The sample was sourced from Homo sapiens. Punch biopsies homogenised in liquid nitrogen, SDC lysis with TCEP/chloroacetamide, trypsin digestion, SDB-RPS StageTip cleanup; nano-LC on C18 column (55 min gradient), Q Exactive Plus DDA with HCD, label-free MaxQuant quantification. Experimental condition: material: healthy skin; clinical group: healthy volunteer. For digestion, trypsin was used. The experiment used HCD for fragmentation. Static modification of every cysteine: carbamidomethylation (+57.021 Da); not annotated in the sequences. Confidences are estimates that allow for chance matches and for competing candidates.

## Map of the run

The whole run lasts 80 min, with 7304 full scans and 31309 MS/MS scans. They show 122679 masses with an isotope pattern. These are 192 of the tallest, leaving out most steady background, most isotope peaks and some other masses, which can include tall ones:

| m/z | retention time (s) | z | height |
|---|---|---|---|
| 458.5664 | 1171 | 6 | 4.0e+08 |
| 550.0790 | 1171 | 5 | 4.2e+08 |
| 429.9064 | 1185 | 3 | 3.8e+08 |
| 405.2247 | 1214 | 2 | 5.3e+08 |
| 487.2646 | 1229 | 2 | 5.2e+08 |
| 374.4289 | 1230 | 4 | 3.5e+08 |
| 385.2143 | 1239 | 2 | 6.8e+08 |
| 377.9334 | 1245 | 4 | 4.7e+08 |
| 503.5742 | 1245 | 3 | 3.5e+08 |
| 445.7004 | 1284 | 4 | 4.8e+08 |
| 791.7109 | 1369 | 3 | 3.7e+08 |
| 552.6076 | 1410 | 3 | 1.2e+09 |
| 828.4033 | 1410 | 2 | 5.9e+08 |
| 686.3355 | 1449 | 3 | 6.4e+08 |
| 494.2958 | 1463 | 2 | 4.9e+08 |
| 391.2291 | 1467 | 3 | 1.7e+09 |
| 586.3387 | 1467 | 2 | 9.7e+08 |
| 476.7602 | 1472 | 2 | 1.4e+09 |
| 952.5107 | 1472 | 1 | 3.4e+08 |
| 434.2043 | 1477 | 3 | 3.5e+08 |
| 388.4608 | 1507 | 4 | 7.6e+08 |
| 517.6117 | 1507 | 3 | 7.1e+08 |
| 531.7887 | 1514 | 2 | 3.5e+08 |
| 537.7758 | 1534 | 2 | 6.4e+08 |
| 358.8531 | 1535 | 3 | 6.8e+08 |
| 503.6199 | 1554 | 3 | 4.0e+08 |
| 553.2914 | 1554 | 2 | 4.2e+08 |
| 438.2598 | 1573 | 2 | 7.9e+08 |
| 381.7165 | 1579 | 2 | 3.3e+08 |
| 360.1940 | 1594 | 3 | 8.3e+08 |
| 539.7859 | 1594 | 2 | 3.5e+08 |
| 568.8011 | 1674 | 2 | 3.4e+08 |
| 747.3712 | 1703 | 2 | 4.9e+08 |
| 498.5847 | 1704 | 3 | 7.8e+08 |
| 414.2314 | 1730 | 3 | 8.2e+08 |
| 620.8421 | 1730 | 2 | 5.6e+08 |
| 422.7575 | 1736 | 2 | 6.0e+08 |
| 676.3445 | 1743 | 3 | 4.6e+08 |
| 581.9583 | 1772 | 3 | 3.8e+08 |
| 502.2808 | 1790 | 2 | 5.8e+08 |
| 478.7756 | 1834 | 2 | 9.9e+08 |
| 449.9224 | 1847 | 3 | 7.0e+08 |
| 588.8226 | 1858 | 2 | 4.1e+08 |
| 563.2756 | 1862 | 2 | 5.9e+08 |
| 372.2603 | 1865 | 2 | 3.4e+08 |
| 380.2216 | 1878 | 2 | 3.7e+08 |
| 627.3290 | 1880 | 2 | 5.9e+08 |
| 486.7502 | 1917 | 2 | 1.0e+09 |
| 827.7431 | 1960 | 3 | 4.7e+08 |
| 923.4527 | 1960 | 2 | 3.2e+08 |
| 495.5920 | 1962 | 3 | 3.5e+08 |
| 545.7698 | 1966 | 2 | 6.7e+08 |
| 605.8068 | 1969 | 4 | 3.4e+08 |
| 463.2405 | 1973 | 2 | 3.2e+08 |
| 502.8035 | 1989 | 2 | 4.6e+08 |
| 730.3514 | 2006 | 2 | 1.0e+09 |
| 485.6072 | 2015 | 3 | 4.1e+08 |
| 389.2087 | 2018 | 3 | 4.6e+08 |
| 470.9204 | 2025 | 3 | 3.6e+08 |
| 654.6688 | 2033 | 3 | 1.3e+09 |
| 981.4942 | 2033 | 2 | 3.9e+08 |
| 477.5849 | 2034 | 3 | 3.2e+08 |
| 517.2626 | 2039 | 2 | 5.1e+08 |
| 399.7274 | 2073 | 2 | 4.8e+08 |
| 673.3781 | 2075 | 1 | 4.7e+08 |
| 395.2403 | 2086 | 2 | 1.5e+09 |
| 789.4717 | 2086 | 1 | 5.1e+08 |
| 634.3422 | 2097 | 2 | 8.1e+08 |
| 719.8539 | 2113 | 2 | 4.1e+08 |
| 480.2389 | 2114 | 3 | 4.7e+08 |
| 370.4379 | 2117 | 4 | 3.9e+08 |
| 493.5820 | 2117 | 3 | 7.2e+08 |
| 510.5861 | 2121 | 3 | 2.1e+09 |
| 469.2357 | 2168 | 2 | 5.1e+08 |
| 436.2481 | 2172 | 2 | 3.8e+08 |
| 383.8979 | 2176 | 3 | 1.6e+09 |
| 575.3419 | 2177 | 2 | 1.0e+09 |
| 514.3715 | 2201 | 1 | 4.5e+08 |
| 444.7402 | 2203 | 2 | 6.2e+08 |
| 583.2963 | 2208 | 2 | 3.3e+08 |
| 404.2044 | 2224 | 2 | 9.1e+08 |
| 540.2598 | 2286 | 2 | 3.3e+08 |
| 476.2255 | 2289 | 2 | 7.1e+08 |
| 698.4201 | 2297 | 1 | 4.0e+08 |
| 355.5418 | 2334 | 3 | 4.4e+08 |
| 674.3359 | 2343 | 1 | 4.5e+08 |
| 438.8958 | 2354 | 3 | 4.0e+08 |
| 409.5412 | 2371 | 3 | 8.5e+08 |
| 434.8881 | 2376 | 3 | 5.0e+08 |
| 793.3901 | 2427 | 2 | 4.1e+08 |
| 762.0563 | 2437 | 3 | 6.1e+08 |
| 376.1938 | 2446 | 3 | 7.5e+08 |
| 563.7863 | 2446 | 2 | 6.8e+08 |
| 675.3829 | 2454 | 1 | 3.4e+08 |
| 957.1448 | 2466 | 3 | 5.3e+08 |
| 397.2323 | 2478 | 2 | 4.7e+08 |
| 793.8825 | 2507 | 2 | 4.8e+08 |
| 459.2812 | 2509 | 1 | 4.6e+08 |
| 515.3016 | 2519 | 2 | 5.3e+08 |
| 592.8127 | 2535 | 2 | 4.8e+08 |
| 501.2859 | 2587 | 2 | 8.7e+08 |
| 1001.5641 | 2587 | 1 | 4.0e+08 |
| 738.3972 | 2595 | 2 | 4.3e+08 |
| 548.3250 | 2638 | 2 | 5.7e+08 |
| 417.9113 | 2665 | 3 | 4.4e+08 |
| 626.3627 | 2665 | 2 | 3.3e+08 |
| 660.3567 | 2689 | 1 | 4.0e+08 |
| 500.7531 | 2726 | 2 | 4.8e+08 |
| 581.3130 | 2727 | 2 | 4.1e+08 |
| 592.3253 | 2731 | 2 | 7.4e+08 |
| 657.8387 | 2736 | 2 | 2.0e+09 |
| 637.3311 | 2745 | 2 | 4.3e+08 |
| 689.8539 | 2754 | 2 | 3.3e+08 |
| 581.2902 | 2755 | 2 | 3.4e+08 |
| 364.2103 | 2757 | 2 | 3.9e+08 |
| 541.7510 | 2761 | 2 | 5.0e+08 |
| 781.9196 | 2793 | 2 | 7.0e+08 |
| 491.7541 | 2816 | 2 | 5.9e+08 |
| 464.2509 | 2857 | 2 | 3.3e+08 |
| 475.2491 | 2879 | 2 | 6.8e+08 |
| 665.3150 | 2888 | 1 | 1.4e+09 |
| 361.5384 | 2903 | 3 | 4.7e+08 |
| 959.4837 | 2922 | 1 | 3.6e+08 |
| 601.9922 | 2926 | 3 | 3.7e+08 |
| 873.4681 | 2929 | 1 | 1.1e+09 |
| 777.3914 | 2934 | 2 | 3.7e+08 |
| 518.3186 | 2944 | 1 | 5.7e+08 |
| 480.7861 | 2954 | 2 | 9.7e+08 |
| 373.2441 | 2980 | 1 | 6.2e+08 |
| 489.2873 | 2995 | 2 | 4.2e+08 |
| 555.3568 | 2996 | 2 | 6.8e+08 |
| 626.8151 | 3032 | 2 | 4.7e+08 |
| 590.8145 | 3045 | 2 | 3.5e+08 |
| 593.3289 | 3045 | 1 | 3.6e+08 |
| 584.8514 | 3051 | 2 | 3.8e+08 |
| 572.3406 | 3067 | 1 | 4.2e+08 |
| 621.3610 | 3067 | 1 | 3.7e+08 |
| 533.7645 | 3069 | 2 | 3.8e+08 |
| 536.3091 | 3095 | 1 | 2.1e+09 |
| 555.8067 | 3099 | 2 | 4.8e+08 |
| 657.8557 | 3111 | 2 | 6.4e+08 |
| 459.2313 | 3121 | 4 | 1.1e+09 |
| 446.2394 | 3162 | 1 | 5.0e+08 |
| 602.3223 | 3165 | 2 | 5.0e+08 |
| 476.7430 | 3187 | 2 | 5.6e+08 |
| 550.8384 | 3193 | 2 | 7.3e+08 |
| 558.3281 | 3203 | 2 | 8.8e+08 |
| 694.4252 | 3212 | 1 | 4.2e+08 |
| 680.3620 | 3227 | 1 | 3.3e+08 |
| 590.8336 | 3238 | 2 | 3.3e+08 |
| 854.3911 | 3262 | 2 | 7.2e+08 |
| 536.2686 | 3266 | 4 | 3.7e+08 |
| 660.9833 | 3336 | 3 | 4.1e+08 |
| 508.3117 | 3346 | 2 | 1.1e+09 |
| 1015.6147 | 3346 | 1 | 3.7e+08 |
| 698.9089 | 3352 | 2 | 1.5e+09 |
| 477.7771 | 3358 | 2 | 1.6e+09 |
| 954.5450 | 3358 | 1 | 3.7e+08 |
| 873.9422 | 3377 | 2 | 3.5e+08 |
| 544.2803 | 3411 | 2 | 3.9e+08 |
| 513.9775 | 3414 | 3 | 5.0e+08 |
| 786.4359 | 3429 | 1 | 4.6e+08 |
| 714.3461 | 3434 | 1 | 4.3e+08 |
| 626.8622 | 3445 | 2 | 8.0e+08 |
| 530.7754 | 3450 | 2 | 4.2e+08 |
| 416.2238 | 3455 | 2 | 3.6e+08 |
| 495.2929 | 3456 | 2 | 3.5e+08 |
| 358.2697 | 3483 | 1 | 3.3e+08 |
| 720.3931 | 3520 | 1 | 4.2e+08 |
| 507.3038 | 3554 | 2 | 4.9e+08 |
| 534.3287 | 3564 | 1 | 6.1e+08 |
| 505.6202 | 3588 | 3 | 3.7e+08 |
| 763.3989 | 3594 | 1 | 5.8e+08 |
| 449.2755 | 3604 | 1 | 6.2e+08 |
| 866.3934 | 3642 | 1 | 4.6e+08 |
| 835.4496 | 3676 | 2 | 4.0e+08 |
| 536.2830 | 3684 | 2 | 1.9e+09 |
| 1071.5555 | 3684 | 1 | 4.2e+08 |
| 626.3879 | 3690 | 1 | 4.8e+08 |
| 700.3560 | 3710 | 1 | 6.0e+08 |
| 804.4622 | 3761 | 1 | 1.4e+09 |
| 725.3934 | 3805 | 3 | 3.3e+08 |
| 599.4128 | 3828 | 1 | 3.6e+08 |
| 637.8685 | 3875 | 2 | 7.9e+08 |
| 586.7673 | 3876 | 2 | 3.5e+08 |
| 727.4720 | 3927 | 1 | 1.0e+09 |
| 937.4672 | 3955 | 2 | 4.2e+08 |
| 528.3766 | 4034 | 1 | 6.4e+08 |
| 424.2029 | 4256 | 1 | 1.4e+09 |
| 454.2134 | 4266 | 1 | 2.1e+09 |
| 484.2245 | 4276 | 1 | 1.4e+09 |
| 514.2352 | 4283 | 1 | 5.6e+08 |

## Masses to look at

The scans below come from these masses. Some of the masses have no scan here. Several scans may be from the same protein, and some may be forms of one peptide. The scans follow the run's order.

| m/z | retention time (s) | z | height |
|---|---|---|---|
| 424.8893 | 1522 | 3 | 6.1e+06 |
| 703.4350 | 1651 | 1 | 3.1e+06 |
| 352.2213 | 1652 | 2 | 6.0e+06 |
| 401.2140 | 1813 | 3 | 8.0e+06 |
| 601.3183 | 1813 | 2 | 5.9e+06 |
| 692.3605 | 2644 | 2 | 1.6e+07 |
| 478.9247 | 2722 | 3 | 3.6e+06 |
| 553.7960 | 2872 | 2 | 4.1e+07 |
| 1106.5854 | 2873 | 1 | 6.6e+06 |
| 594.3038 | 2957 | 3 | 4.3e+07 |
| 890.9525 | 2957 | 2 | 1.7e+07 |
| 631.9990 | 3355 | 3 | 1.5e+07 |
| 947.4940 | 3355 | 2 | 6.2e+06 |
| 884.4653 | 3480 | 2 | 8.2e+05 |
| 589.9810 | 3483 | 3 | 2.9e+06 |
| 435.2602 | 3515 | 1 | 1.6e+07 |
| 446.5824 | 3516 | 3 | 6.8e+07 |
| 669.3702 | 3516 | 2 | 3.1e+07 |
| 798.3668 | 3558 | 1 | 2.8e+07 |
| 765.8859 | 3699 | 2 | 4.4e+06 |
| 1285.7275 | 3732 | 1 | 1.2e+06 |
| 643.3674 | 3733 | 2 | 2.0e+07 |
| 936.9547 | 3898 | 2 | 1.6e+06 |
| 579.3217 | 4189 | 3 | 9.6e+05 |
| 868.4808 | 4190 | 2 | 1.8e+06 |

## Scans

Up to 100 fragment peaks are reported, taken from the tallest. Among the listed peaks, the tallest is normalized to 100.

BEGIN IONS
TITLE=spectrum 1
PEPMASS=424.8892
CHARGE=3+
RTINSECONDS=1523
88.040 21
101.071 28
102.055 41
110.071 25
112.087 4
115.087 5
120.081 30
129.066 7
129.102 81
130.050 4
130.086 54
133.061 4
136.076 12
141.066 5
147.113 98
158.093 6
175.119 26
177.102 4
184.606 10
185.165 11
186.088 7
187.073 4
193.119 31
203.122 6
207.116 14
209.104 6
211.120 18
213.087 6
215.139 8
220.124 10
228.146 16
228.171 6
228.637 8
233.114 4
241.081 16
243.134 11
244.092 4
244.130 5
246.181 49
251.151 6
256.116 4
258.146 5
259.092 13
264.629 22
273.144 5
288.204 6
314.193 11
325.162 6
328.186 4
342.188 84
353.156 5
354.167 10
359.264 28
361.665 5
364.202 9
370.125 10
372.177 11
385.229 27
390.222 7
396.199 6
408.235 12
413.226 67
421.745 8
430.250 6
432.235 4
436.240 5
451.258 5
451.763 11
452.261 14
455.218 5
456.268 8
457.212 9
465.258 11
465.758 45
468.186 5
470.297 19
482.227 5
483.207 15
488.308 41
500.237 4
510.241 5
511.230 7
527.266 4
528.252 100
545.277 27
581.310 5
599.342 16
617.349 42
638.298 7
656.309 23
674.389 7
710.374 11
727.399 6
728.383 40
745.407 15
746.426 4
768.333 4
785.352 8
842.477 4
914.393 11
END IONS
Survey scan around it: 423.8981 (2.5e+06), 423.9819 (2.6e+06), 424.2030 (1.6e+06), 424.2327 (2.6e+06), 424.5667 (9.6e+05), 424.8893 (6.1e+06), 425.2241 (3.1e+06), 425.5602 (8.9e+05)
Fragment ions: y1+ = 147.113, y2+ = 246.181, y3+ = 359.264, y4+ = 488.308, y5+ = 617.349, y6+ = 745.407, b2+ = 228.146, b3+ = 342.188, b4+ = 413.226, b4++ = 207.116, b5+ = 528.252, b5++ = 264.629, b6+ = 656.309, b7+ = 785.352, b8+ = 914.393, y1-H2O+ = 129.102, y1-NH3+ = 130.086, y2-H2O+ = 228.171, y4-H2O+ = 470.297, y5-H2O+ = 599.342, y6-H2O+ = 727.399, y6-NH3+ = 728.383, y6-H2O++ = 364.202, b2-NH3+ = 211.120, b3-NH3+ = 325.162, b4-NH3+ = 396.199, b5-H2O+ = 510.241, b5-NH3+ = 511.230, b5-NH3++ = 256.116, b6-H2O+ = 638.298, b7-NH3+ = 768.333, a3+ = 314.193, a4+ = 385.229, NA-CO internal = 158.093, NA internal = 186.088, AD internal = 187.073, EL-CO internal = 215.139, EE-H2O internal = 241.081, EL internal = 243.134, DQ internal = 244.092, EE internal = 259.092, EEL-H2O internal = 354.167, EEL internal = 372.177, RNAD internal = 457.212, QEEL internal = 500.237, imm(D) = 88.040, imm(Q) = 101.071, imm(E) = 102.055, imm(R-NH3) = 112.087
Top hit: ARNADQEELVK 99%
Source protein: Collagen alpha-3(VI) chain (COL6A3, P12111)

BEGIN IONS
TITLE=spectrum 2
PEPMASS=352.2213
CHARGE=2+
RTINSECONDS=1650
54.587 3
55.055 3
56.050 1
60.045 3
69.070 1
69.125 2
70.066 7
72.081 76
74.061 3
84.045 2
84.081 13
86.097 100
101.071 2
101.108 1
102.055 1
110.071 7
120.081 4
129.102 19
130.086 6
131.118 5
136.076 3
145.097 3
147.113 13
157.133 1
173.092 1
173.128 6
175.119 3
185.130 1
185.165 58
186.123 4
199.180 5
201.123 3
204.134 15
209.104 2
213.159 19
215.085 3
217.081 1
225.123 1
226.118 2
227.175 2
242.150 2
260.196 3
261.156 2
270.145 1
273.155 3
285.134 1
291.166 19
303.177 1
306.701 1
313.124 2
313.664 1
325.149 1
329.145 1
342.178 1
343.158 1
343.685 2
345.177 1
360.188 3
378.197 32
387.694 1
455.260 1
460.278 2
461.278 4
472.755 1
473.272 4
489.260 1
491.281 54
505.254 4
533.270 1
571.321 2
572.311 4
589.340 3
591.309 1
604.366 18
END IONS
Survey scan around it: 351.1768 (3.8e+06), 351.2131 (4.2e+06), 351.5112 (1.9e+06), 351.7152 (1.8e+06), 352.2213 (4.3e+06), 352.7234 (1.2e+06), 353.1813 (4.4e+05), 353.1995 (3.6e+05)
Fragment ions: y1+ = 147.113, y2+ = 204.134, y3+ = 291.166, y4+ = 378.197, y5+ = 491.281, y6+ = 604.366, b2+ = 213.159, y1-H2O+ = 129.102, y1-NH3+ = 130.086, y2-H2O+ = 186.123, y3-H2O+ = 273.155, y4-H2O+ = 360.188, y5-H2O+ = 473.272, a2+ = 185.165, IS-CO internal = 173.128, LI-CO internal = 199.180, IS internal = 201.123, LI internal = 227.175, ISSG internal = 345.177, imm(S) = 60.045, imm(V) = 72.081, imm(K-NH3) = 84.081, imm(L/I) = 86.097, imm(K) = 101.108
Top hit: VLISSGK 99%
Source protein: Collagen alpha-3(VI) chain (COL6A3, P12111)

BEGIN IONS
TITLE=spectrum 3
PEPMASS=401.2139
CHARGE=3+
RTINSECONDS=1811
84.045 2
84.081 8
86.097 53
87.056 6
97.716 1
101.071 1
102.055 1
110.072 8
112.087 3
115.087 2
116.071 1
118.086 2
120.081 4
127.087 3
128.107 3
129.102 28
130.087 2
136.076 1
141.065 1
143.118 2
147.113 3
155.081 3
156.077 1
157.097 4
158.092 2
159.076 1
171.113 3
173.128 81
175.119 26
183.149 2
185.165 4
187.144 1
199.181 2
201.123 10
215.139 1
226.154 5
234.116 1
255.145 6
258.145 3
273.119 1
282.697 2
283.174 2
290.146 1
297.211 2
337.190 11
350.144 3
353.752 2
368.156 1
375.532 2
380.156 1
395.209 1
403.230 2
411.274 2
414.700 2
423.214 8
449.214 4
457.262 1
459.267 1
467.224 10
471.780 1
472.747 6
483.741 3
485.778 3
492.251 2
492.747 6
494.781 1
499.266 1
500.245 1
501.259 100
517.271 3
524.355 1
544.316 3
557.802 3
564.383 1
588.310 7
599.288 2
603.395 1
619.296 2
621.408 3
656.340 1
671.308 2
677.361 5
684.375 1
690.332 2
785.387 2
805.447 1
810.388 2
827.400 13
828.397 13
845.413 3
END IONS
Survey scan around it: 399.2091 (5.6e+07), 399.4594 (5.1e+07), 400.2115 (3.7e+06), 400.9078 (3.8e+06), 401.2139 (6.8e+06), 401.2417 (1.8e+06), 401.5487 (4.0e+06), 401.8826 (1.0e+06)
Fragment ions: y1+ = 175.119, y2+ = 290.146, y3+ = 403.230, y4+ = 517.271, y5++ = 337.190, y7+ = 845.413, y7++ = 423.214, y8++ = 472.747, y9++ = 501.259, y10++ = 557.802, b2+ = 201.123, b3+ = 258.145, y1-NH3+ = 158.092, y2-NH3+ = 273.119, y4-H2O+ = 499.266, y4-NH3+ = 500.245, y5-NH3+ = 656.340, y7-NH3+ = 828.397, y7-NH3++ = 414.700, y9-H2O++ = 492.251, y9-NH3++ = 492.747, a2+ = 173.128, p-H2O+++ = 395.209, GV-CO internal = 129.102, LG-CO internal = 143.118, GV internal = 157.097, LG internal = 171.113, imm(L/I) = 86.097, imm(N) = 87.056, imm(R-NH3) = 112.087
Top hit: SLGVGDRNIDR 99%
Source protein: Collagen alpha-3(VI) chain (COL6A3, P12111)

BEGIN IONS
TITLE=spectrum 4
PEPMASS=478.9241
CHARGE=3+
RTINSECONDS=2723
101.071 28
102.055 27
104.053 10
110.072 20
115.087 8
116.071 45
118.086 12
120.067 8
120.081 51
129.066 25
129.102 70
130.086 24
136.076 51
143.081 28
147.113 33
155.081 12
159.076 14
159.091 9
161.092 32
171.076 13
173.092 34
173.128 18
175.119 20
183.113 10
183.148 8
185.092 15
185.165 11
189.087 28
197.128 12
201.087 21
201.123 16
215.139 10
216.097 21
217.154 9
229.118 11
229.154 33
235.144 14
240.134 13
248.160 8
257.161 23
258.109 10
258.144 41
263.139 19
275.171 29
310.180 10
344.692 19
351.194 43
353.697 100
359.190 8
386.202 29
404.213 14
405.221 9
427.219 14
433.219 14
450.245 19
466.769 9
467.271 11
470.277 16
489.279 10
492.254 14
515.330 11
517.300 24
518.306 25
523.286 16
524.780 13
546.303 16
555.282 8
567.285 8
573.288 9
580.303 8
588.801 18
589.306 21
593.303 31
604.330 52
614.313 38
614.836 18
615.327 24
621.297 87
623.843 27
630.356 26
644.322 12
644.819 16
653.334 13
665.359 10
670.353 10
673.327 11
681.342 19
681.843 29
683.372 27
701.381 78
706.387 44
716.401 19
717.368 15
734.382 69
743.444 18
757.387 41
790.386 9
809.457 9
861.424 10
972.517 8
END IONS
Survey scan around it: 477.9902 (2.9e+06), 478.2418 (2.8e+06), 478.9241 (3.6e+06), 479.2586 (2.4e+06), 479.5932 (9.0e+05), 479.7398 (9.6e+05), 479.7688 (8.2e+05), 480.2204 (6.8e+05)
Fragment ions: y1+ = 147.113, y2+ = 275.171, y3+ = 404.213, y4+ = 517.300, y5+ = 604.330, y6+ = 701.381, y6++ = 351.194, y10++ = 623.843, b2+ = 189.087, b4+ = 492.254, b5+ = 621.297, b6+ = 734.382, y1-H2O+ = 129.102, y1-NH3+ = 130.086, y2-H2O+ = 257.161, y2-NH3+ = 258.144, y3-H2O+ = 386.202, y6-H2O+ = 683.372, y10-H2O++ = 614.836, y10-NH3++ = 615.327, y11-H2O++ = 665.359, b2-H2O+ = 171.076, a2+ = 161.092, a5+ = 593.303, a6+ = 706.387, TFR internal = 405.221, ELPS internal = 427.219, FRE internal = 433.219, FREL internal = 546.303, imm(Q) = 101.071, imm(E) = 102.055, imm(F) = 120.081
Top hit: STFRELPSLEQK 99%
Source protein: Collagen alpha-3(VI) chain (COL6A3, P12111)

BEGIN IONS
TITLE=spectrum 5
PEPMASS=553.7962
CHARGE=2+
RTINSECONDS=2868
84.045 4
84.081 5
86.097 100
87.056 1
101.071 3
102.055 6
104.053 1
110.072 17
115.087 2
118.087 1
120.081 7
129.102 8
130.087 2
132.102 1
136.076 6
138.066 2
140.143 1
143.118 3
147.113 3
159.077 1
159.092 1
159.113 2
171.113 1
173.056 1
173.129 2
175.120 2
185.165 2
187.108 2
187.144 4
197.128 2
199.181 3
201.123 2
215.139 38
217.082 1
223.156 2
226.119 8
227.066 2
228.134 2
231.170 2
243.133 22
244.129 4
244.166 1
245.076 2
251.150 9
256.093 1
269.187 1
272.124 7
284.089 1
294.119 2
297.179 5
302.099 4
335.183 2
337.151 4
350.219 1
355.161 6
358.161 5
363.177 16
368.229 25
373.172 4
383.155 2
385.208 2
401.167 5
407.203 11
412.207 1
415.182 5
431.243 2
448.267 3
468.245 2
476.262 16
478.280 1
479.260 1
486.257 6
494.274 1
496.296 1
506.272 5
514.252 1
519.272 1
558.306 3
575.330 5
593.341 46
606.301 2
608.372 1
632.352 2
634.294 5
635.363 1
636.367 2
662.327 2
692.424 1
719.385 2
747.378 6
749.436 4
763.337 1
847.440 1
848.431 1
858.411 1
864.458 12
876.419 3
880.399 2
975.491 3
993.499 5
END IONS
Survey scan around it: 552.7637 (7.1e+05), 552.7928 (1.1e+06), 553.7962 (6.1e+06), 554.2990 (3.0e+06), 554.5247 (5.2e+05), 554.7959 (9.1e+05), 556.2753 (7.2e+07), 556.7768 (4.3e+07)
Fragment ions: y1+ = 118.087, y2+ = 231.170, y3+ = 368.229, y5+ = 593.341, y7+ = 749.436, y8+ = 864.458, y9+ = 993.499, b2+ = 243.133, b3+ = 358.161, b4+ = 415.182, b5+ = 514.252, b8+ = 876.419, y3-H2O+ = 350.219, y4-H2O+ = 478.280, y4-NH3+ = 479.260, y8-NH3+ = 847.440, y9-H2O+ = 975.491, b8-H2O+ = 858.411, b9-H2O++ = 486.257, a2+ = 215.139, a8+ = 848.431, DG internal = 173.056, VP internal = 197.128, ED-CO internal = 217.082, HL-CO internal = 223.156, PQ internal = 226.119, ED-H2O internal = 227.066, ED internal = 245.076, HL internal = 251.150, DGV internal = 272.124, EDG-H2O internal = 284.089, EDG internal = 302.099, PQH internal = 363.177, EDGV internal = 401.167, PQHL internal = 476.262, imm(E-H2O) = 84.045, imm(L/I) = 86.097, imm(Q) = 101.071, imm(E) = 102.055, imm(H) = 110.072
Top hit: IEDGVPQHLV 99%
Source protein: Collagen alpha-3(VI) chain (COL6A3, P12111)

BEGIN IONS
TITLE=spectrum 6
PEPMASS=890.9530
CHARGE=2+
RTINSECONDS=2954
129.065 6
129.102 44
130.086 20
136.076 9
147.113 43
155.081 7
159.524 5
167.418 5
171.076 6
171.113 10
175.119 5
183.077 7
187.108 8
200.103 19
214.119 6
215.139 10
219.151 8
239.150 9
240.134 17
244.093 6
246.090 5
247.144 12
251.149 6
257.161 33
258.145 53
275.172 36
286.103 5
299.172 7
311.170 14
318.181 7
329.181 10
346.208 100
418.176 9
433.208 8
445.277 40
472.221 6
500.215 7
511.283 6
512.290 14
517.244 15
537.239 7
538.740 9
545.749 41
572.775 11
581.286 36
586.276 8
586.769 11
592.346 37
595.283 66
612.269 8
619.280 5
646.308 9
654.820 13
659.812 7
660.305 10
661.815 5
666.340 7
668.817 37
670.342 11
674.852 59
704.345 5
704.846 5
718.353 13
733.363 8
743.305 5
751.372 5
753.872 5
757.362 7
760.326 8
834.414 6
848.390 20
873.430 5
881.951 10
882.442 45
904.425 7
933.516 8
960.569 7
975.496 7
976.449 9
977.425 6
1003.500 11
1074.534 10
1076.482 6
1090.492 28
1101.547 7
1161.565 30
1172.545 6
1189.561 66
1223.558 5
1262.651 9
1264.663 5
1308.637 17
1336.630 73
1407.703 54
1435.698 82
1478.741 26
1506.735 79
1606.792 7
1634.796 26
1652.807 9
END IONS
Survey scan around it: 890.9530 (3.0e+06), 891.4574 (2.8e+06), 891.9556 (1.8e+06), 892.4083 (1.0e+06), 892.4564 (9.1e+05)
Fragment ions: y1+ = 147.113, y2+ = 275.172, y3+ = 346.208, y4+ = 445.277, y5+ = 592.346, y8+ = 933.516, y12++ = 674.852, y15++ = 834.414, b2+ = 171.113, b3+ = 318.181, b4+ = 433.208, b7+ = 733.363, b8+ = 848.390, b9+ = 976.449, b10+ = 1090.492, b10++ = 545.749, b11+ = 1189.561, b11++ = 595.283, b12+ = 1336.630, b12++ = 668.817, b13+ = 1435.698, b13++ = 718.353, b14+ = 1506.735, b14++ = 753.872, b15+ = 1634.796, y1-H2O+ = 129.102, y1-NH3+ = 130.086, y2-H2O+ = 257.161, y2-NH3+ = 258.145, y3-NH3+ = 329.181, y12-NH3++ = 666.340, b5-H2O+ = 472.221, b10-NH3++ = 537.239, b11-H2O++ = 586.276, b11-NH3++ = 586.769, b12-H2O++ = 659.812, b12-NH3++ = 660.305, a11+ = 1161.565, a12+ = 1308.637, a13+ = 1407.703, a14+ = 1478.741, a15+ = 1606.792, p-H2O++ = 881.951, p-NH3++ = 882.442, AQ internal = 200.103, NV internal = 214.119, VF-CO internal = 219.151, DQ internal = 244.093, VF internal = 247.144, VAQ internal = 299.172
Top hit: LGFDGSRDQNVFVAQK 99%
Source protein: Collagen alpha-3(VI) chain (COL6A3, P12111)

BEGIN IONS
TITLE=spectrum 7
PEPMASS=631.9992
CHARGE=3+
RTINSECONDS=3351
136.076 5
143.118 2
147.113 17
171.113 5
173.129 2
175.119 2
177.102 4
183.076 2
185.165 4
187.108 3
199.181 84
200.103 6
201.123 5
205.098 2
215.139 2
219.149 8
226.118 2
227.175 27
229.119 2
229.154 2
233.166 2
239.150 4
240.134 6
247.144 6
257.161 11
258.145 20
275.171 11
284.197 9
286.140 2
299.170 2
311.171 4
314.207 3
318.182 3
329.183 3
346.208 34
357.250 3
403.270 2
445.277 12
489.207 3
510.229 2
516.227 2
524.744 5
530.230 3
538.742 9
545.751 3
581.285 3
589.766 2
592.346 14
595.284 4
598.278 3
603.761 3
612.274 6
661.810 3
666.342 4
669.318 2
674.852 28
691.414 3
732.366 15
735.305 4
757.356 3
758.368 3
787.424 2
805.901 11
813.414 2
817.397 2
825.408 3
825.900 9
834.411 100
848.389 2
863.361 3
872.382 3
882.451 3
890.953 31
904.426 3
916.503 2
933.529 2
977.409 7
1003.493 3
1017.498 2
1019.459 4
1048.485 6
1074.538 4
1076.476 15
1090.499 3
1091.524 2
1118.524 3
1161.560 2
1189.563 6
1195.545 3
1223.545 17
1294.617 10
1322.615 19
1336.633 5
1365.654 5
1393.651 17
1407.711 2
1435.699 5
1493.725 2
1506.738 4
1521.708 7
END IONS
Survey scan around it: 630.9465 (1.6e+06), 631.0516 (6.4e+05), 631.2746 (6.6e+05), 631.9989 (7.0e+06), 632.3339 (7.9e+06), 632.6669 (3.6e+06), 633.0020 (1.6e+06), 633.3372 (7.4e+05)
Relative to scan 6, this peptide measures about 113.08 Da heavier. The peaks in common include that scan's y1+, y2+, y3+, y4+, y5+, y12++ and y15++. Shifted by that mass: scan 6's b2+ to 284.197 (b3+ here).
Fragment ions: y1+ = 147.113, y2+ = 275.171, y3+ = 346.208, y4+ = 445.277, y5+ = 592.346, y6+ = 691.414, y12++ = 674.852, y13++ = 732.366, y14++ = 805.901, y15++ = 834.411, y16++ = 890.953, b2+ = 227.175, b3+ = 284.197, y2-H2O+ = 257.161, y2-NH3+ = 258.145, y3-NH3+ = 329.183, y12-NH3++ = 666.342, y15-H2O++ = 825.408, y15-NH3++ = 825.900, a2+ = 199.181, LG-CO internal = 143.118, LG internal = 171.113, GF-CO internal = 177.102, AQ internal = 200.103, GF internal = 205.098, VF-CO internal = 219.149, VF internal = 247.144, VAQ internal = 299.170, LGF internal = 318.182
Top hit: ILGFDGSRDQNVFVAQK 99%
Source protein: Collagen alpha-3(VI) chain (COL6A3, P12111)

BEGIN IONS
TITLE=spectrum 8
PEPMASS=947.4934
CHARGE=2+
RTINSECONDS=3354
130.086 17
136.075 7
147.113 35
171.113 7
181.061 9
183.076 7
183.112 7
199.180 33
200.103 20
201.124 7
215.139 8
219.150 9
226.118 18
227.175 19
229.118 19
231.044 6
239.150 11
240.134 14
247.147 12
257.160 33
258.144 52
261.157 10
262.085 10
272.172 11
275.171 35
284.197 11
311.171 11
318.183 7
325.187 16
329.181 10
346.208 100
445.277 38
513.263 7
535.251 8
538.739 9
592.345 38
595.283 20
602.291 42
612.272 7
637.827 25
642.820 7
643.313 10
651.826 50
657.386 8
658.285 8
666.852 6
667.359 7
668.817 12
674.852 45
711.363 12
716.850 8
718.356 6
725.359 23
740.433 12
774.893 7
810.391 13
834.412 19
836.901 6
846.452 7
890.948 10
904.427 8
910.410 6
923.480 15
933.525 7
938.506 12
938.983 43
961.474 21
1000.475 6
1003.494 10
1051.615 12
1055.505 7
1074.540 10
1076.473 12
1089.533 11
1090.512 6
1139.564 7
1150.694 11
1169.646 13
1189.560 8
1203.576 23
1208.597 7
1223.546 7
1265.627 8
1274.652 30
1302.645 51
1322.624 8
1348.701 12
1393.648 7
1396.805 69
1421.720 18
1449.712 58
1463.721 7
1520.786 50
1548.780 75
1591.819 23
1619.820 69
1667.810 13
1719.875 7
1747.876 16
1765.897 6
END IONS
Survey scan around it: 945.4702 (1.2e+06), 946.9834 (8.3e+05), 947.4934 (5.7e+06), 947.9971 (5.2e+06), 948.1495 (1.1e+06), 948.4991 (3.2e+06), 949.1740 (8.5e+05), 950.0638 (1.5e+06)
Same neutral mass as scan 7, in a different charge state and at about the same time. Recurring here: that scan's y1+, y2+, y3+, y4+, y5+, y12++, y15++ and y16++.
Fragment ions: y1+ = 147.113, y2+ = 275.171, y3+ = 346.208, y4+ = 445.277, y5+ = 592.345, y12+ = 1348.701, y12++ = 674.852, y13+ = 1463.721, y15+ = 1667.810, y15++ = 834.412, y16++ = 890.948, b2+ = 227.175, b3+ = 284.197, b8+ = 846.452, b9+ = 961.474, b10+ = 1089.533, b11+ = 1203.576, b11++ = 602.291, b12+ = 1302.645, b12++ = 651.826, b13+ = 1449.712, b13++ = 725.359, b14+ = 1548.780, b14++ = 774.893, b15+ = 1619.820, b16+ = 1747.876, y1-NH3+ = 130.086, y2-H2O+ = 257.160, y2-NH3+ = 258.144, y3-NH3+ = 329.181, y11-NH3+ = 1274.652, y11-NH3++ = 637.827, b12-H2O++ = 642.820, b12-NH3++ = 643.313, b13-NH3++ = 716.850, a2+ = 199.180, a13+ = 1421.720, a14+ = 1520.786, a15+ = 1591.819, a16+ = 1719.875, p-NH3++ = 938.983, LG internal = 171.113, AQ internal = 200.103, LGF internal = 318.183
Top hit: ILGFDGSRDQNVFVAQK 99%
Source protein: Collagen alpha-3(VI) chain (COL6A3, P12111)

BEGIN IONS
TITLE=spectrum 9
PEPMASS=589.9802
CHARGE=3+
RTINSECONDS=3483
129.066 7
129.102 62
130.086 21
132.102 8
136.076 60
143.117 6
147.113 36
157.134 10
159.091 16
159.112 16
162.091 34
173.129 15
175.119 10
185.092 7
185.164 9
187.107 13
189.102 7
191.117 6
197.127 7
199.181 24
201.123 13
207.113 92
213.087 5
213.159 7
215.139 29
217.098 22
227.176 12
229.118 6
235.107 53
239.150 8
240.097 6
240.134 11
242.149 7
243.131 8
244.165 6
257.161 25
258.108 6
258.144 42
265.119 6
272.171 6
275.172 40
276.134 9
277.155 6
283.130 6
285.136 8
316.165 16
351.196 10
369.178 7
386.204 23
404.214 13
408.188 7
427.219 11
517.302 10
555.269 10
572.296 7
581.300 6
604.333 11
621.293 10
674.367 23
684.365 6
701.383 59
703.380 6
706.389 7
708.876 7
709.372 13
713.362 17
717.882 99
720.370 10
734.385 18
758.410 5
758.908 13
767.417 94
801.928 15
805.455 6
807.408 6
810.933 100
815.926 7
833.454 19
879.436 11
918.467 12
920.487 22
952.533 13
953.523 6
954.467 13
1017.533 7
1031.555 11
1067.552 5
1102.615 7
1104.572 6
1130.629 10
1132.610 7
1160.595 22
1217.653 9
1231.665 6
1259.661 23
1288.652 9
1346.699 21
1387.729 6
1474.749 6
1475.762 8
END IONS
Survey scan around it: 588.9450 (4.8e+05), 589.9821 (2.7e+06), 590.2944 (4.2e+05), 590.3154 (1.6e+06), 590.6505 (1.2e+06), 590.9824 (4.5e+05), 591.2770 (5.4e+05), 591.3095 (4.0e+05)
Compared with scan 4, this peptide measures about 333.17 Da heavier. Recurring here: that scan's y1+, y2+, y3+, y4+, y5+, y6+ and y6++. Shifted by that mass: scan 4's b5+ to 954.467 (b8+ here), b6+ to 1067.552 (b9+ here).
Fragment ions: y1+ = 147.113, y2+ = 275.172, y3+ = 404.214, y4+ = 517.302, y5+ = 604.333, y6+ = 701.383, y6++ = 351.196, y11++ = 674.367, y12++ = 717.882, y13++ = 767.417, y14++ = 810.933, b2+ = 235.107, b8+ = 954.467, b9+ = 1067.552, y1-H2O+ = 129.102, y1-NH3+ = 130.086, y2-H2O+ = 257.161, y2-NH3+ = 258.144, y3-H2O+ = 386.204, y12-H2O++ = 708.876, y12-NH3++ = 709.372, y13-H2O++ = 758.410, y13-NH3++ = 758.908, y14-H2O++ = 801.928, b2-H2O+ = 217.098, b3-H2O+ = 316.165, b7-H2O+ = 807.408, b12-H2O+ = 1346.699, b13-H2O+ = 1475.762, a2+ = 207.113, SV-CO internal = 159.112, SL-CO internal = 173.129, PS internal = 185.092, SV internal = 187.107, SL internal = 201.123, EQ-H2O internal = 240.097, EQ internal = 258.108, ELPS internal = 427.219
Top hit: FSVSTFRELPSLEQK 99%
Source protein: Collagen alpha-3(VI) chain (COL6A3, P12111)

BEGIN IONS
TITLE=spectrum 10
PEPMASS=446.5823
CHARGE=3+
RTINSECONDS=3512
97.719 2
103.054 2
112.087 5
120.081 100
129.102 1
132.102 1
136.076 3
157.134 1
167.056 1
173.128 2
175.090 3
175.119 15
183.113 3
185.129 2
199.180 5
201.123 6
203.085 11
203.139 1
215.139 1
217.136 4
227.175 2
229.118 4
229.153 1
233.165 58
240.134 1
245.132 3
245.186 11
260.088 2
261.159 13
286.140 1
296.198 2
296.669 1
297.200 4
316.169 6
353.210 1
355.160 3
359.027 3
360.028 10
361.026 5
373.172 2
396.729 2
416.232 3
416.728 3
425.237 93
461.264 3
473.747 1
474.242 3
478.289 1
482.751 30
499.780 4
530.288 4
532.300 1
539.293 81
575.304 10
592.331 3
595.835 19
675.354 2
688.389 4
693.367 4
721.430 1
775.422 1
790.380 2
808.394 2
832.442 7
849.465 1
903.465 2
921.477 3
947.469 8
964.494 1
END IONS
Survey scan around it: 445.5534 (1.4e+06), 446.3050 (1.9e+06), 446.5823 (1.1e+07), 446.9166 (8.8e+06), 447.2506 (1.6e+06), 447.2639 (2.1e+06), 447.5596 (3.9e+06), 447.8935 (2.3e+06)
Fragment ions: y1+ = 175.119, y3+ = 478.289, y4+ = 592.331, y4++ = 296.669, y5++ = 353.210, y6++ = 396.729, y7+ = 849.465, y7++ = 425.237, y8+ = 964.494, y8++ = 482.751, y9++ = 539.293, y10++ = 595.835, b2+ = 261.159, y3-NH3+ = 461.264, y4-NH3+ = 575.304, y5-NH3+ = 688.389, y6-NH3+ = 775.422, y7-NH3+ = 832.442, y7-H2O++ = 416.232, y7-NH3++ = 416.728, y8-NH3+ = 947.469, y8-H2O++ = 473.747, y8-NH3++ = 474.242, y9-H2O++ = 530.288, a2+ = 233.165, SI-CO internal = 173.128, SI-H2O internal = 183.113, LL-CO internal = 199.180, SI internal = 201.123, LL internal = 227.175, LD internal = 229.118, DGS internal = 260.088, LDG internal = 286.140, LDGS internal = 373.172, imm(R-NH3) = 112.087, imm(F) = 120.081
Top hit: FLLDGSINFRR 99%
Source protein: Collagen alpha-3(VI) chain (COL6A3, P12111)

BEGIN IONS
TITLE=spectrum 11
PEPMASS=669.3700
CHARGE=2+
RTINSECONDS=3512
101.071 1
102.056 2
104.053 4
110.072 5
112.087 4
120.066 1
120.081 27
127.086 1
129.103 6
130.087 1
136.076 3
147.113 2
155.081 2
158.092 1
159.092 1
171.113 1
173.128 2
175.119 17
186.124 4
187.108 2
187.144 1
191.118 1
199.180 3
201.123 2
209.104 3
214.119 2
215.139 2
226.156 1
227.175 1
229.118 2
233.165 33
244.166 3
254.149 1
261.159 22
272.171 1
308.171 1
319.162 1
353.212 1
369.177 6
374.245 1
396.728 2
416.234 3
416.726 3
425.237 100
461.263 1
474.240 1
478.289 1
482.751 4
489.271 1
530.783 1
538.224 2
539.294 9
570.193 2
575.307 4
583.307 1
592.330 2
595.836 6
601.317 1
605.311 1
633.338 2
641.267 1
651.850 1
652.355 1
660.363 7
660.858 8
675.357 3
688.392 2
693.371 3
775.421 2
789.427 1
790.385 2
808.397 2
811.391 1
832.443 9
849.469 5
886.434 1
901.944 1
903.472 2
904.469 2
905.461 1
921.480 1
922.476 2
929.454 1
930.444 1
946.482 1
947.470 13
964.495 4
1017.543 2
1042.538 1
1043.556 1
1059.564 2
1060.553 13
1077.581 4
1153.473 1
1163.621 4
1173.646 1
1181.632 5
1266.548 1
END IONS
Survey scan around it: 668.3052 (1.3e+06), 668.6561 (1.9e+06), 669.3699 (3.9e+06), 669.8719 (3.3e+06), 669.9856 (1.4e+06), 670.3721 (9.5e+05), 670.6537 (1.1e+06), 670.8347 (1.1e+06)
Same neutral mass as scan 10, in a different charge state and at about the same time. The peaks in common include scan 10's y5++, y6++, y7+, y7++, y8+, y8++, y9++ and y10++.
Fragment ions: y1+ = 175.119, y3+ = 478.289, y4+ = 592.330, y5++ = 353.212, y6++ = 396.728, y7+ = 849.469, y7++ = 425.237, y8+ = 964.495, y8++ = 482.751, y9+ = 1077.581, y9++ = 539.294, y10++ = 595.836, b2+ = 261.159, b3+ = 374.245, b4+ = 489.271, b10+ = 1163.621, y1-NH3+ = 158.092, y3-NH3+ = 461.263, y4-NH3+ = 575.307, y5-NH3+ = 688.392, y6-NH3+ = 775.421, y7-NH3+ = 832.443, y7-H2O++ = 416.234, y7-NH3++ = 416.726, y8-H2O+ = 946.482, y8-NH3+ = 947.470, y8-NH3++ = 474.240, y9-H2O+ = 1059.564, y9-NH3+ = 1060.553, y9-NH3++ = 530.783, y10-NH3+ = 1173.646, a2+ = 233.165, p-H2O++ = 660.363, p-NH3++ = 660.858, SI-CO internal = 173.128, LL-CO internal = 199.180, SI internal = 201.123, LL internal = 227.175, LD internal = 229.118, imm(R-NH3) = 112.087, imm(F) = 120.081
Top hit: FLLDGSINFRR 99%
Source protein: Collagen alpha-3(VI) chain (COL6A3, P12111)

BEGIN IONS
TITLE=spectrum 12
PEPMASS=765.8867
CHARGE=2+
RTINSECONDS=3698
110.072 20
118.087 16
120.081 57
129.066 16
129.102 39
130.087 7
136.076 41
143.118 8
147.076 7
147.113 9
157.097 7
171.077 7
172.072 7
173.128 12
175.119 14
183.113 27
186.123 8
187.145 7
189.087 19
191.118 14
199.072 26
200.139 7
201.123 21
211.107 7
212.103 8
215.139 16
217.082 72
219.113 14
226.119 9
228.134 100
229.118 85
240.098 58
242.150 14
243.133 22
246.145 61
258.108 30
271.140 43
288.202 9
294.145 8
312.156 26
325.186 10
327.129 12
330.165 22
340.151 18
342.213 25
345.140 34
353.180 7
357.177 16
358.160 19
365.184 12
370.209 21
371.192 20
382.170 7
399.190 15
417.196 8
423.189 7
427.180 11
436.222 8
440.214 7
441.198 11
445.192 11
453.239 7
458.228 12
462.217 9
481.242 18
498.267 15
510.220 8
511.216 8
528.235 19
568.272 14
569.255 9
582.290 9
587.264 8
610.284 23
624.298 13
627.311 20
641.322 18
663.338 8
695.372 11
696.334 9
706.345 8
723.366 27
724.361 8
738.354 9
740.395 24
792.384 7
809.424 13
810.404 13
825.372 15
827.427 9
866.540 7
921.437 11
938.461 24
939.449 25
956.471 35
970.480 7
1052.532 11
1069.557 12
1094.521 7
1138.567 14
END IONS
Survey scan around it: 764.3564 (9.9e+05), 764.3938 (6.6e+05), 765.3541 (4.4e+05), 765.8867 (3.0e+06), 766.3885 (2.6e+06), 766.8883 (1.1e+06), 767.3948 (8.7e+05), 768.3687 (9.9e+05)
Fragment ions: y1+ = 118.087, y2+ = 246.145, y4+ = 462.217, b2+ = 157.097, b3+ = 271.140, b4+ = 370.209, b5+ = 498.267, b6+ = 627.311, b7+ = 740.395, b8+ = 827.427, b9+ = 956.471, b10+ = 1069.557, y2-H2O+ = 228.134, y2-NH3+ = 229.118, y3-H2O+ = 357.177, y3-NH3+ = 358.160, y4-NH3+ = 445.192, b4-NH3+ = 353.180, b5-NH3+ = 481.242, b6-NH3+ = 610.284, b7-NH3+ = 723.366, b8-NH3+ = 810.404, b9-H2O+ = 938.461, b9-NH3+ = 939.449, b10-NH3+ = 1052.532, b11-H2O+ = 1138.567, a2+ = 129.102, a4+ = 342.213, ELS-H2O internal = 312.156, SEQ-H2O internal = 327.129, ELS internal = 330.165, SEQ internal = 345.140, QEL internal = 371.192, SELS internal = 417.196, QELS internal = 458.228
Top hit: VGNVQELSELSEQV 99%
Source protein: Collagen alpha-3(VI) chain (COL6A3, P12111)

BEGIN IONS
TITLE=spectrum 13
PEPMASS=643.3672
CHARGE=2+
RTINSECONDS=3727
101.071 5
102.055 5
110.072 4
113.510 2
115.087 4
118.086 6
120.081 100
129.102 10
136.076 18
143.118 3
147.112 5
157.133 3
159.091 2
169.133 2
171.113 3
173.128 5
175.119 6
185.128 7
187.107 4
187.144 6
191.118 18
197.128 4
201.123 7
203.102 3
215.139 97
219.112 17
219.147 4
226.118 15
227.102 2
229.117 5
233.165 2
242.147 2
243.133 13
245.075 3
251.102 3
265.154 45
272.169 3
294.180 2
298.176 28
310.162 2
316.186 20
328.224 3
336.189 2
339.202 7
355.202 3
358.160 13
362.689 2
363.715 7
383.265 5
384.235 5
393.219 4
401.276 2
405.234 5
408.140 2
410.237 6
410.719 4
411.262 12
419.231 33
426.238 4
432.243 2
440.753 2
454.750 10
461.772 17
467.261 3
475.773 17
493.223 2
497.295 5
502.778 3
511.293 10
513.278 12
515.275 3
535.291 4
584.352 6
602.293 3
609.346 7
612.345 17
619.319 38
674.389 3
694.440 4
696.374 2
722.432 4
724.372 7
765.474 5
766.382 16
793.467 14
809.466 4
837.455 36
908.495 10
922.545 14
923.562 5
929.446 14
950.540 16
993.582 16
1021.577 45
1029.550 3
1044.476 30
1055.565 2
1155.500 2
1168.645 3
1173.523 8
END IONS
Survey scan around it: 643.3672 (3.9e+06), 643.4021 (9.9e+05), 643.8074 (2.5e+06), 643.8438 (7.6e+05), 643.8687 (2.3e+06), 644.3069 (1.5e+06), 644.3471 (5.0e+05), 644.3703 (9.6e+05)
Fragment ions: y1+ = 118.086, y2+ = 265.154, y3+ = 336.189, y6+ = 674.389, b2+ = 229.117, b4+ = 513.278, b5+ = 612.345, b6++ = 355.202, b7+ = 837.455, b7++ = 419.231, b8+ = 950.540, b8++ = 475.773, b9+ = 1021.577, b9++ = 511.293, b10+ = 1168.645, b7-NH3++ = 410.719, b8-NH3++ = 467.261, b9-NH3++ = 502.778, a2+ = 201.123, a5+ = 584.352, a7+ = 809.466, a8+ = 922.545, a9+ = 993.582, PQI internal = 339.202, QRV internal = 384.235, PQIA internal = 410.237, imm(Q) = 101.071, imm(F) = 120.081
Top hit: LDQRVPQIAFV 99%
Source protein: Collagen alpha-3(VI) chain (COL6A3, P12111)

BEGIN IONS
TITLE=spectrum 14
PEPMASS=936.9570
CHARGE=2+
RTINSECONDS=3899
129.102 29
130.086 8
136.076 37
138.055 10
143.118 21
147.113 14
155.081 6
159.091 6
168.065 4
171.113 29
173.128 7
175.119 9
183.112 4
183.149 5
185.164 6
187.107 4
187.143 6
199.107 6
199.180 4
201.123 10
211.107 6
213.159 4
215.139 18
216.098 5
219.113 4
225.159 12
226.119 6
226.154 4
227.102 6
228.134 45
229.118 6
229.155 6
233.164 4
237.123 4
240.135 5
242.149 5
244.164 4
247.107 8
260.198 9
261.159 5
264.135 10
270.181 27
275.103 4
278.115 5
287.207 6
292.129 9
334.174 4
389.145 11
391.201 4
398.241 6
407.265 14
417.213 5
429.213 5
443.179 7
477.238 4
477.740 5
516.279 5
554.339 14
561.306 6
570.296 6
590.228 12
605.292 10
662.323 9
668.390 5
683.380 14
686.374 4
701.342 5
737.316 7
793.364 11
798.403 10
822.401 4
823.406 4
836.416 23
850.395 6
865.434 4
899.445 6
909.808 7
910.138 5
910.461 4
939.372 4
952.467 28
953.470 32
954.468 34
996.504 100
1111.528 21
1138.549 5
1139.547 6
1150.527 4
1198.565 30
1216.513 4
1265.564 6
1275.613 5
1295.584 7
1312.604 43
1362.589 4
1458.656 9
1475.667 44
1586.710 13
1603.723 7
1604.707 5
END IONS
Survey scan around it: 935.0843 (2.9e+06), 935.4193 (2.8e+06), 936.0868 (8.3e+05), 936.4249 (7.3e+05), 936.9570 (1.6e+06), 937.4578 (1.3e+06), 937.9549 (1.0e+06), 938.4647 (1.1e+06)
Fragment ions: y1+ = 147.113, y2+ = 260.198, y3+ = 407.265, y4+ = 554.339, y5+ = 683.380, y6+ = 798.403, y7+ = 899.445, y8+ = 996.504, y9+ = 1111.528, y10+ = 1198.565, y11+ = 1312.604, y12+ = 1475.667, y13+ = 1603.723, b2+ = 171.113, b3+ = 270.181, b4+ = 398.241, b5+ = 561.306, y1-H2O+ = 129.102, y1-NH3+ = 130.086, y11-NH3+ = 1295.584, y12-NH3+ = 1458.656, y13-NH3+ = 1586.710, y13-H2O++ = 793.364, a2+ = 143.118, LV-CO internal = 185.164, PT internal = 199.107, LV internal = 213.159, VQ internal = 228.134, FL-CO internal = 233.164, FL internal = 261.159, QY-CO internal = 264.135, YN internal = 278.115, QY internal = 292.129, PTDE internal = 443.179, PTDEFF internal = 737.316, imm(Y) = 136.076
Top hit: GLVQYNSDPTDEFFLK 99%
Source protein: Collagen alpha-3(VI) chain (COL6A3, P12111)

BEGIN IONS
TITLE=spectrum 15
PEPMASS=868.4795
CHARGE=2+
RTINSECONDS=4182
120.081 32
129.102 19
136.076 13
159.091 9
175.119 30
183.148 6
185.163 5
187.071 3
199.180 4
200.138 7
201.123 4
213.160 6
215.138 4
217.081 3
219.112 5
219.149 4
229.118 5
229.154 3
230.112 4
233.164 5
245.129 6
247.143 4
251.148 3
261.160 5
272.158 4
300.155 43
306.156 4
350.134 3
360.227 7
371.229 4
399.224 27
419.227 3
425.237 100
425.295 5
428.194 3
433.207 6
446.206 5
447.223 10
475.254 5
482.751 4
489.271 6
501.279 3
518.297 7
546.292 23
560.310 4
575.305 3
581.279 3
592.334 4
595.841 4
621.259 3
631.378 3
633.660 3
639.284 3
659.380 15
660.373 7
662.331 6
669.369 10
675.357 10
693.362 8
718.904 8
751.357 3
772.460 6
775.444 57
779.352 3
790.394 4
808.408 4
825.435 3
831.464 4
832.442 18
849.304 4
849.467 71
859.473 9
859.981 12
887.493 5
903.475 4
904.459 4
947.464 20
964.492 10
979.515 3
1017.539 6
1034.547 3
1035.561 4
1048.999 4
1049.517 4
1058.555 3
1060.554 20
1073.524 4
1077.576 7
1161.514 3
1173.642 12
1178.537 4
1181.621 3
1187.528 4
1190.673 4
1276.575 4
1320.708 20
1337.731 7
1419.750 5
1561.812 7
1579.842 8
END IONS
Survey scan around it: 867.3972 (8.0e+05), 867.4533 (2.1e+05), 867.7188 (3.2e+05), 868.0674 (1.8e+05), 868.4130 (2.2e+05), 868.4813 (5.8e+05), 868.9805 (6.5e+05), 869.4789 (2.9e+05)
Compared with scan 11, this peptide measures about 398.22 Da heavier. Recurring here: that scan's y1+, y4+, y7+, y7++, y8+, y8++, y9+ and y10++. Shifted by that mass: that scan's b2+ to 659.380 (b6+ here), b3+ to 772.460 (b7+ here), b4+ to 887.493 (b8+ here).
Fragment ions: y1+ = 175.119, y4+ = 592.334, y7+ = 849.467, y7++ = 425.237, y8+ = 964.492, y8++ = 482.751, y9+ = 1077.576, y10+ = 1190.673, y10++ = 595.841, y11+ = 1337.731, y11++ = 669.369, y12++ = 718.904, y13++ = 775.444, b2+ = 187.071, b3+ = 300.155, b4+ = 399.224, b5+ = 546.292, b6+ = 659.380, b7+ = 772.460, b8+ = 887.493, y4-NH3+ = 575.305, y7-H2O+ = 831.464, y7-NH3+ = 832.442, y8-NH3+ = 947.464, y9-NH3+ = 1060.554, y10-NH3+ = 1173.642, y11-NH3+ = 1320.708, a3+ = 272.158, a4+ = 371.229, a5+ = 518.297, a6+ = 631.378, p-H2O++ = 859.473, IV-CO internal = 185.163, SI internal = 201.123, IV internal = 213.160, VF-CO internal = 219.149, DI internal = 229.118, FL-CO internal = 233.164, VF internal = 247.143, FL internal = 261.160, IVF internal = 360.227, DIVF internal = 475.254, FLLD internal = 489.271, imm(F) = 120.081, p-H2O++ isotope = 859.981
Top hit: ADIVFLLDGSINFRR 99%
Source protein: Collagen alpha-3(VI) chain (COL6A3, P12111)

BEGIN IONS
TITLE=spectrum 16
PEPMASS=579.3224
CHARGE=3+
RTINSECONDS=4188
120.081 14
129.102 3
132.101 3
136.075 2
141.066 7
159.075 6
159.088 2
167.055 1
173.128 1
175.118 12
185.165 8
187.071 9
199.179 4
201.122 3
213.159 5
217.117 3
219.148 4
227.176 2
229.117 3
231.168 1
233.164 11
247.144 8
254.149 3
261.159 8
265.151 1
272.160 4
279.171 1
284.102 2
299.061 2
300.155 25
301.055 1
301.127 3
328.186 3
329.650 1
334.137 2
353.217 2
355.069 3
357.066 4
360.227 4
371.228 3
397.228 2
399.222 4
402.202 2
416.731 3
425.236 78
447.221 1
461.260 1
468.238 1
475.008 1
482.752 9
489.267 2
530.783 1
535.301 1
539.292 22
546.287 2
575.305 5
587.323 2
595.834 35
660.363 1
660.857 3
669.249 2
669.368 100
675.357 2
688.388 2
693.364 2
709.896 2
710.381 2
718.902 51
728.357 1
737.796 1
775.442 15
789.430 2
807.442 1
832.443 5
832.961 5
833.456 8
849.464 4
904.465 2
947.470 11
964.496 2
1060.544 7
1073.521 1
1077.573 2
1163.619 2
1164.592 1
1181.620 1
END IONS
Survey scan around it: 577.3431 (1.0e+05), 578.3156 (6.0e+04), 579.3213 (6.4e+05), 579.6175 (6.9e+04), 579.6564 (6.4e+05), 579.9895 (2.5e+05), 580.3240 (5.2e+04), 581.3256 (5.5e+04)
The same neutral mass as scan 15, at another charge and at about the same time. The peaks in common include scan 15's y7++, y8+, y8++, y9+, y10++, y11++, y12++ and y13++.
Fragment ions: y1+ = 175.118, y7+ = 849.464, y7++ = 425.236, y8+ = 964.496, y8++ = 482.752, y9+ = 1077.573, y9++ = 539.292, y10++ = 595.834, y11++ = 669.368, y12++ = 718.902, y13++ = 775.442, y14++ = 832.961, b2+ = 187.071, b3+ = 300.155, b4+ = 399.222, b5+ = 546.287, y3-NH3+ = 461.260, y4-NH3+ = 575.305, y5-NH3+ = 688.388, y7-NH3+ = 832.443, y8-NH3+ = 947.470, y9-NH3+ = 1060.544, y9-NH3++ = 530.783, y10-NH3++ = 587.323, y11-H2O++ = 660.363, y11-NH3++ = 660.857, y12-H2O++ = 709.896, y12-NH3++ = 710.381, a2+ = 159.075, a3+ = 272.160, a4+ = 371.228, SI-CO internal = 173.128, IV-CO internal = 185.165, LL-CO internal = 199.179, SI internal = 201.122, IV internal = 213.159, VF-CO internal = 219.148, LL internal = 227.176, DI internal = 229.117, FL-CO internal = 233.164, VF internal = 247.144, FL internal = 261.159, DIV internal = 328.186, IVF internal = 360.227, FLLD internal = 489.267, imm(F) = 120.081, y14++ isotope = 833.456
Top hit: ADIVFLLDGSINFRR 99%
Source protein: Collagen alpha-3(VI) chain (COL6A3, P12111)

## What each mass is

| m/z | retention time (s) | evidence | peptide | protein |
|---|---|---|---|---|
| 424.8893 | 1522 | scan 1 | ARNADQEELVK | COL6A3 |
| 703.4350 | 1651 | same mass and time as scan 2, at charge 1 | VLISSGK | COL6A3 |
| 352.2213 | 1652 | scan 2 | VLISSGK | COL6A3 |
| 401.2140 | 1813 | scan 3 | SLGVGDRNIDR | COL6A3 |
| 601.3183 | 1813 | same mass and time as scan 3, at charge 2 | SLGVGDRNIDR | COL6A3 |
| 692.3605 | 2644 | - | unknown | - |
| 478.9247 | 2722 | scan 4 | STFRELPSLEQK | COL6A3 |
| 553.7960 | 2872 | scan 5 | IEDGVPQHLV | COL6A3 |
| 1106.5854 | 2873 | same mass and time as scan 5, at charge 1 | IEDGVPQHLV | COL6A3 |
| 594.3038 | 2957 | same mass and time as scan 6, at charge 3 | LGFDGSRDQNVFVAQK | COL6A3 |
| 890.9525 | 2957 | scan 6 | LGFDGSRDQNVFVAQK | COL6A3 |
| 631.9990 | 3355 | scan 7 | ILGFDGSRDQNVFVAQK | COL6A3 |
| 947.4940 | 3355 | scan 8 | ILGFDGSRDQNVFVAQK | COL6A3 |
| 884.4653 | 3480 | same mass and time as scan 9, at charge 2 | FSVSTFRELPSLEQK | COL6A3 |
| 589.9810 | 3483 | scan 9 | FSVSTFRELPSLEQK | COL6A3 |
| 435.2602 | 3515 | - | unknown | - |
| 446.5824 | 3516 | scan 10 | FLLDGSINFRR | COL6A3 |
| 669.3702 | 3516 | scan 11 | FLLDGSINFRR | COL6A3 |
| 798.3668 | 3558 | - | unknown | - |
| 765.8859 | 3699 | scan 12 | VGNVQELSELSEQV | COL6A3 |
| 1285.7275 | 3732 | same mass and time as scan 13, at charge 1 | LDQRVPQIAFV | COL6A3 |
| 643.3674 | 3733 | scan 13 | LDQRVPQIAFV | COL6A3 |
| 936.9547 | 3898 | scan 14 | GLVQYNSDPTDEFFLK | COL6A3 |
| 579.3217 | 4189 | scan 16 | ADIVFLLDGSINFRR | COL6A3 |
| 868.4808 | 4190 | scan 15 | ADIVFLLDGSINFRR | COL6A3 |

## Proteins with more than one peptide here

- Scans 1, 2, 3, 4, 5, 6, 7, 8, 9, 10, 11, 12, 13, 14, 15 and 16: 13 peptides of Collagen alpha-3(VI) chain (COL6A3, P12111). These scans cover residues 1341-1347, 1370-1380, 1389-1403, 1536-1545, 1570-1580, 1638-1652, 1679-1694, 1739-1749, 1799-1812 and 1840-1856 of its 3177 residues.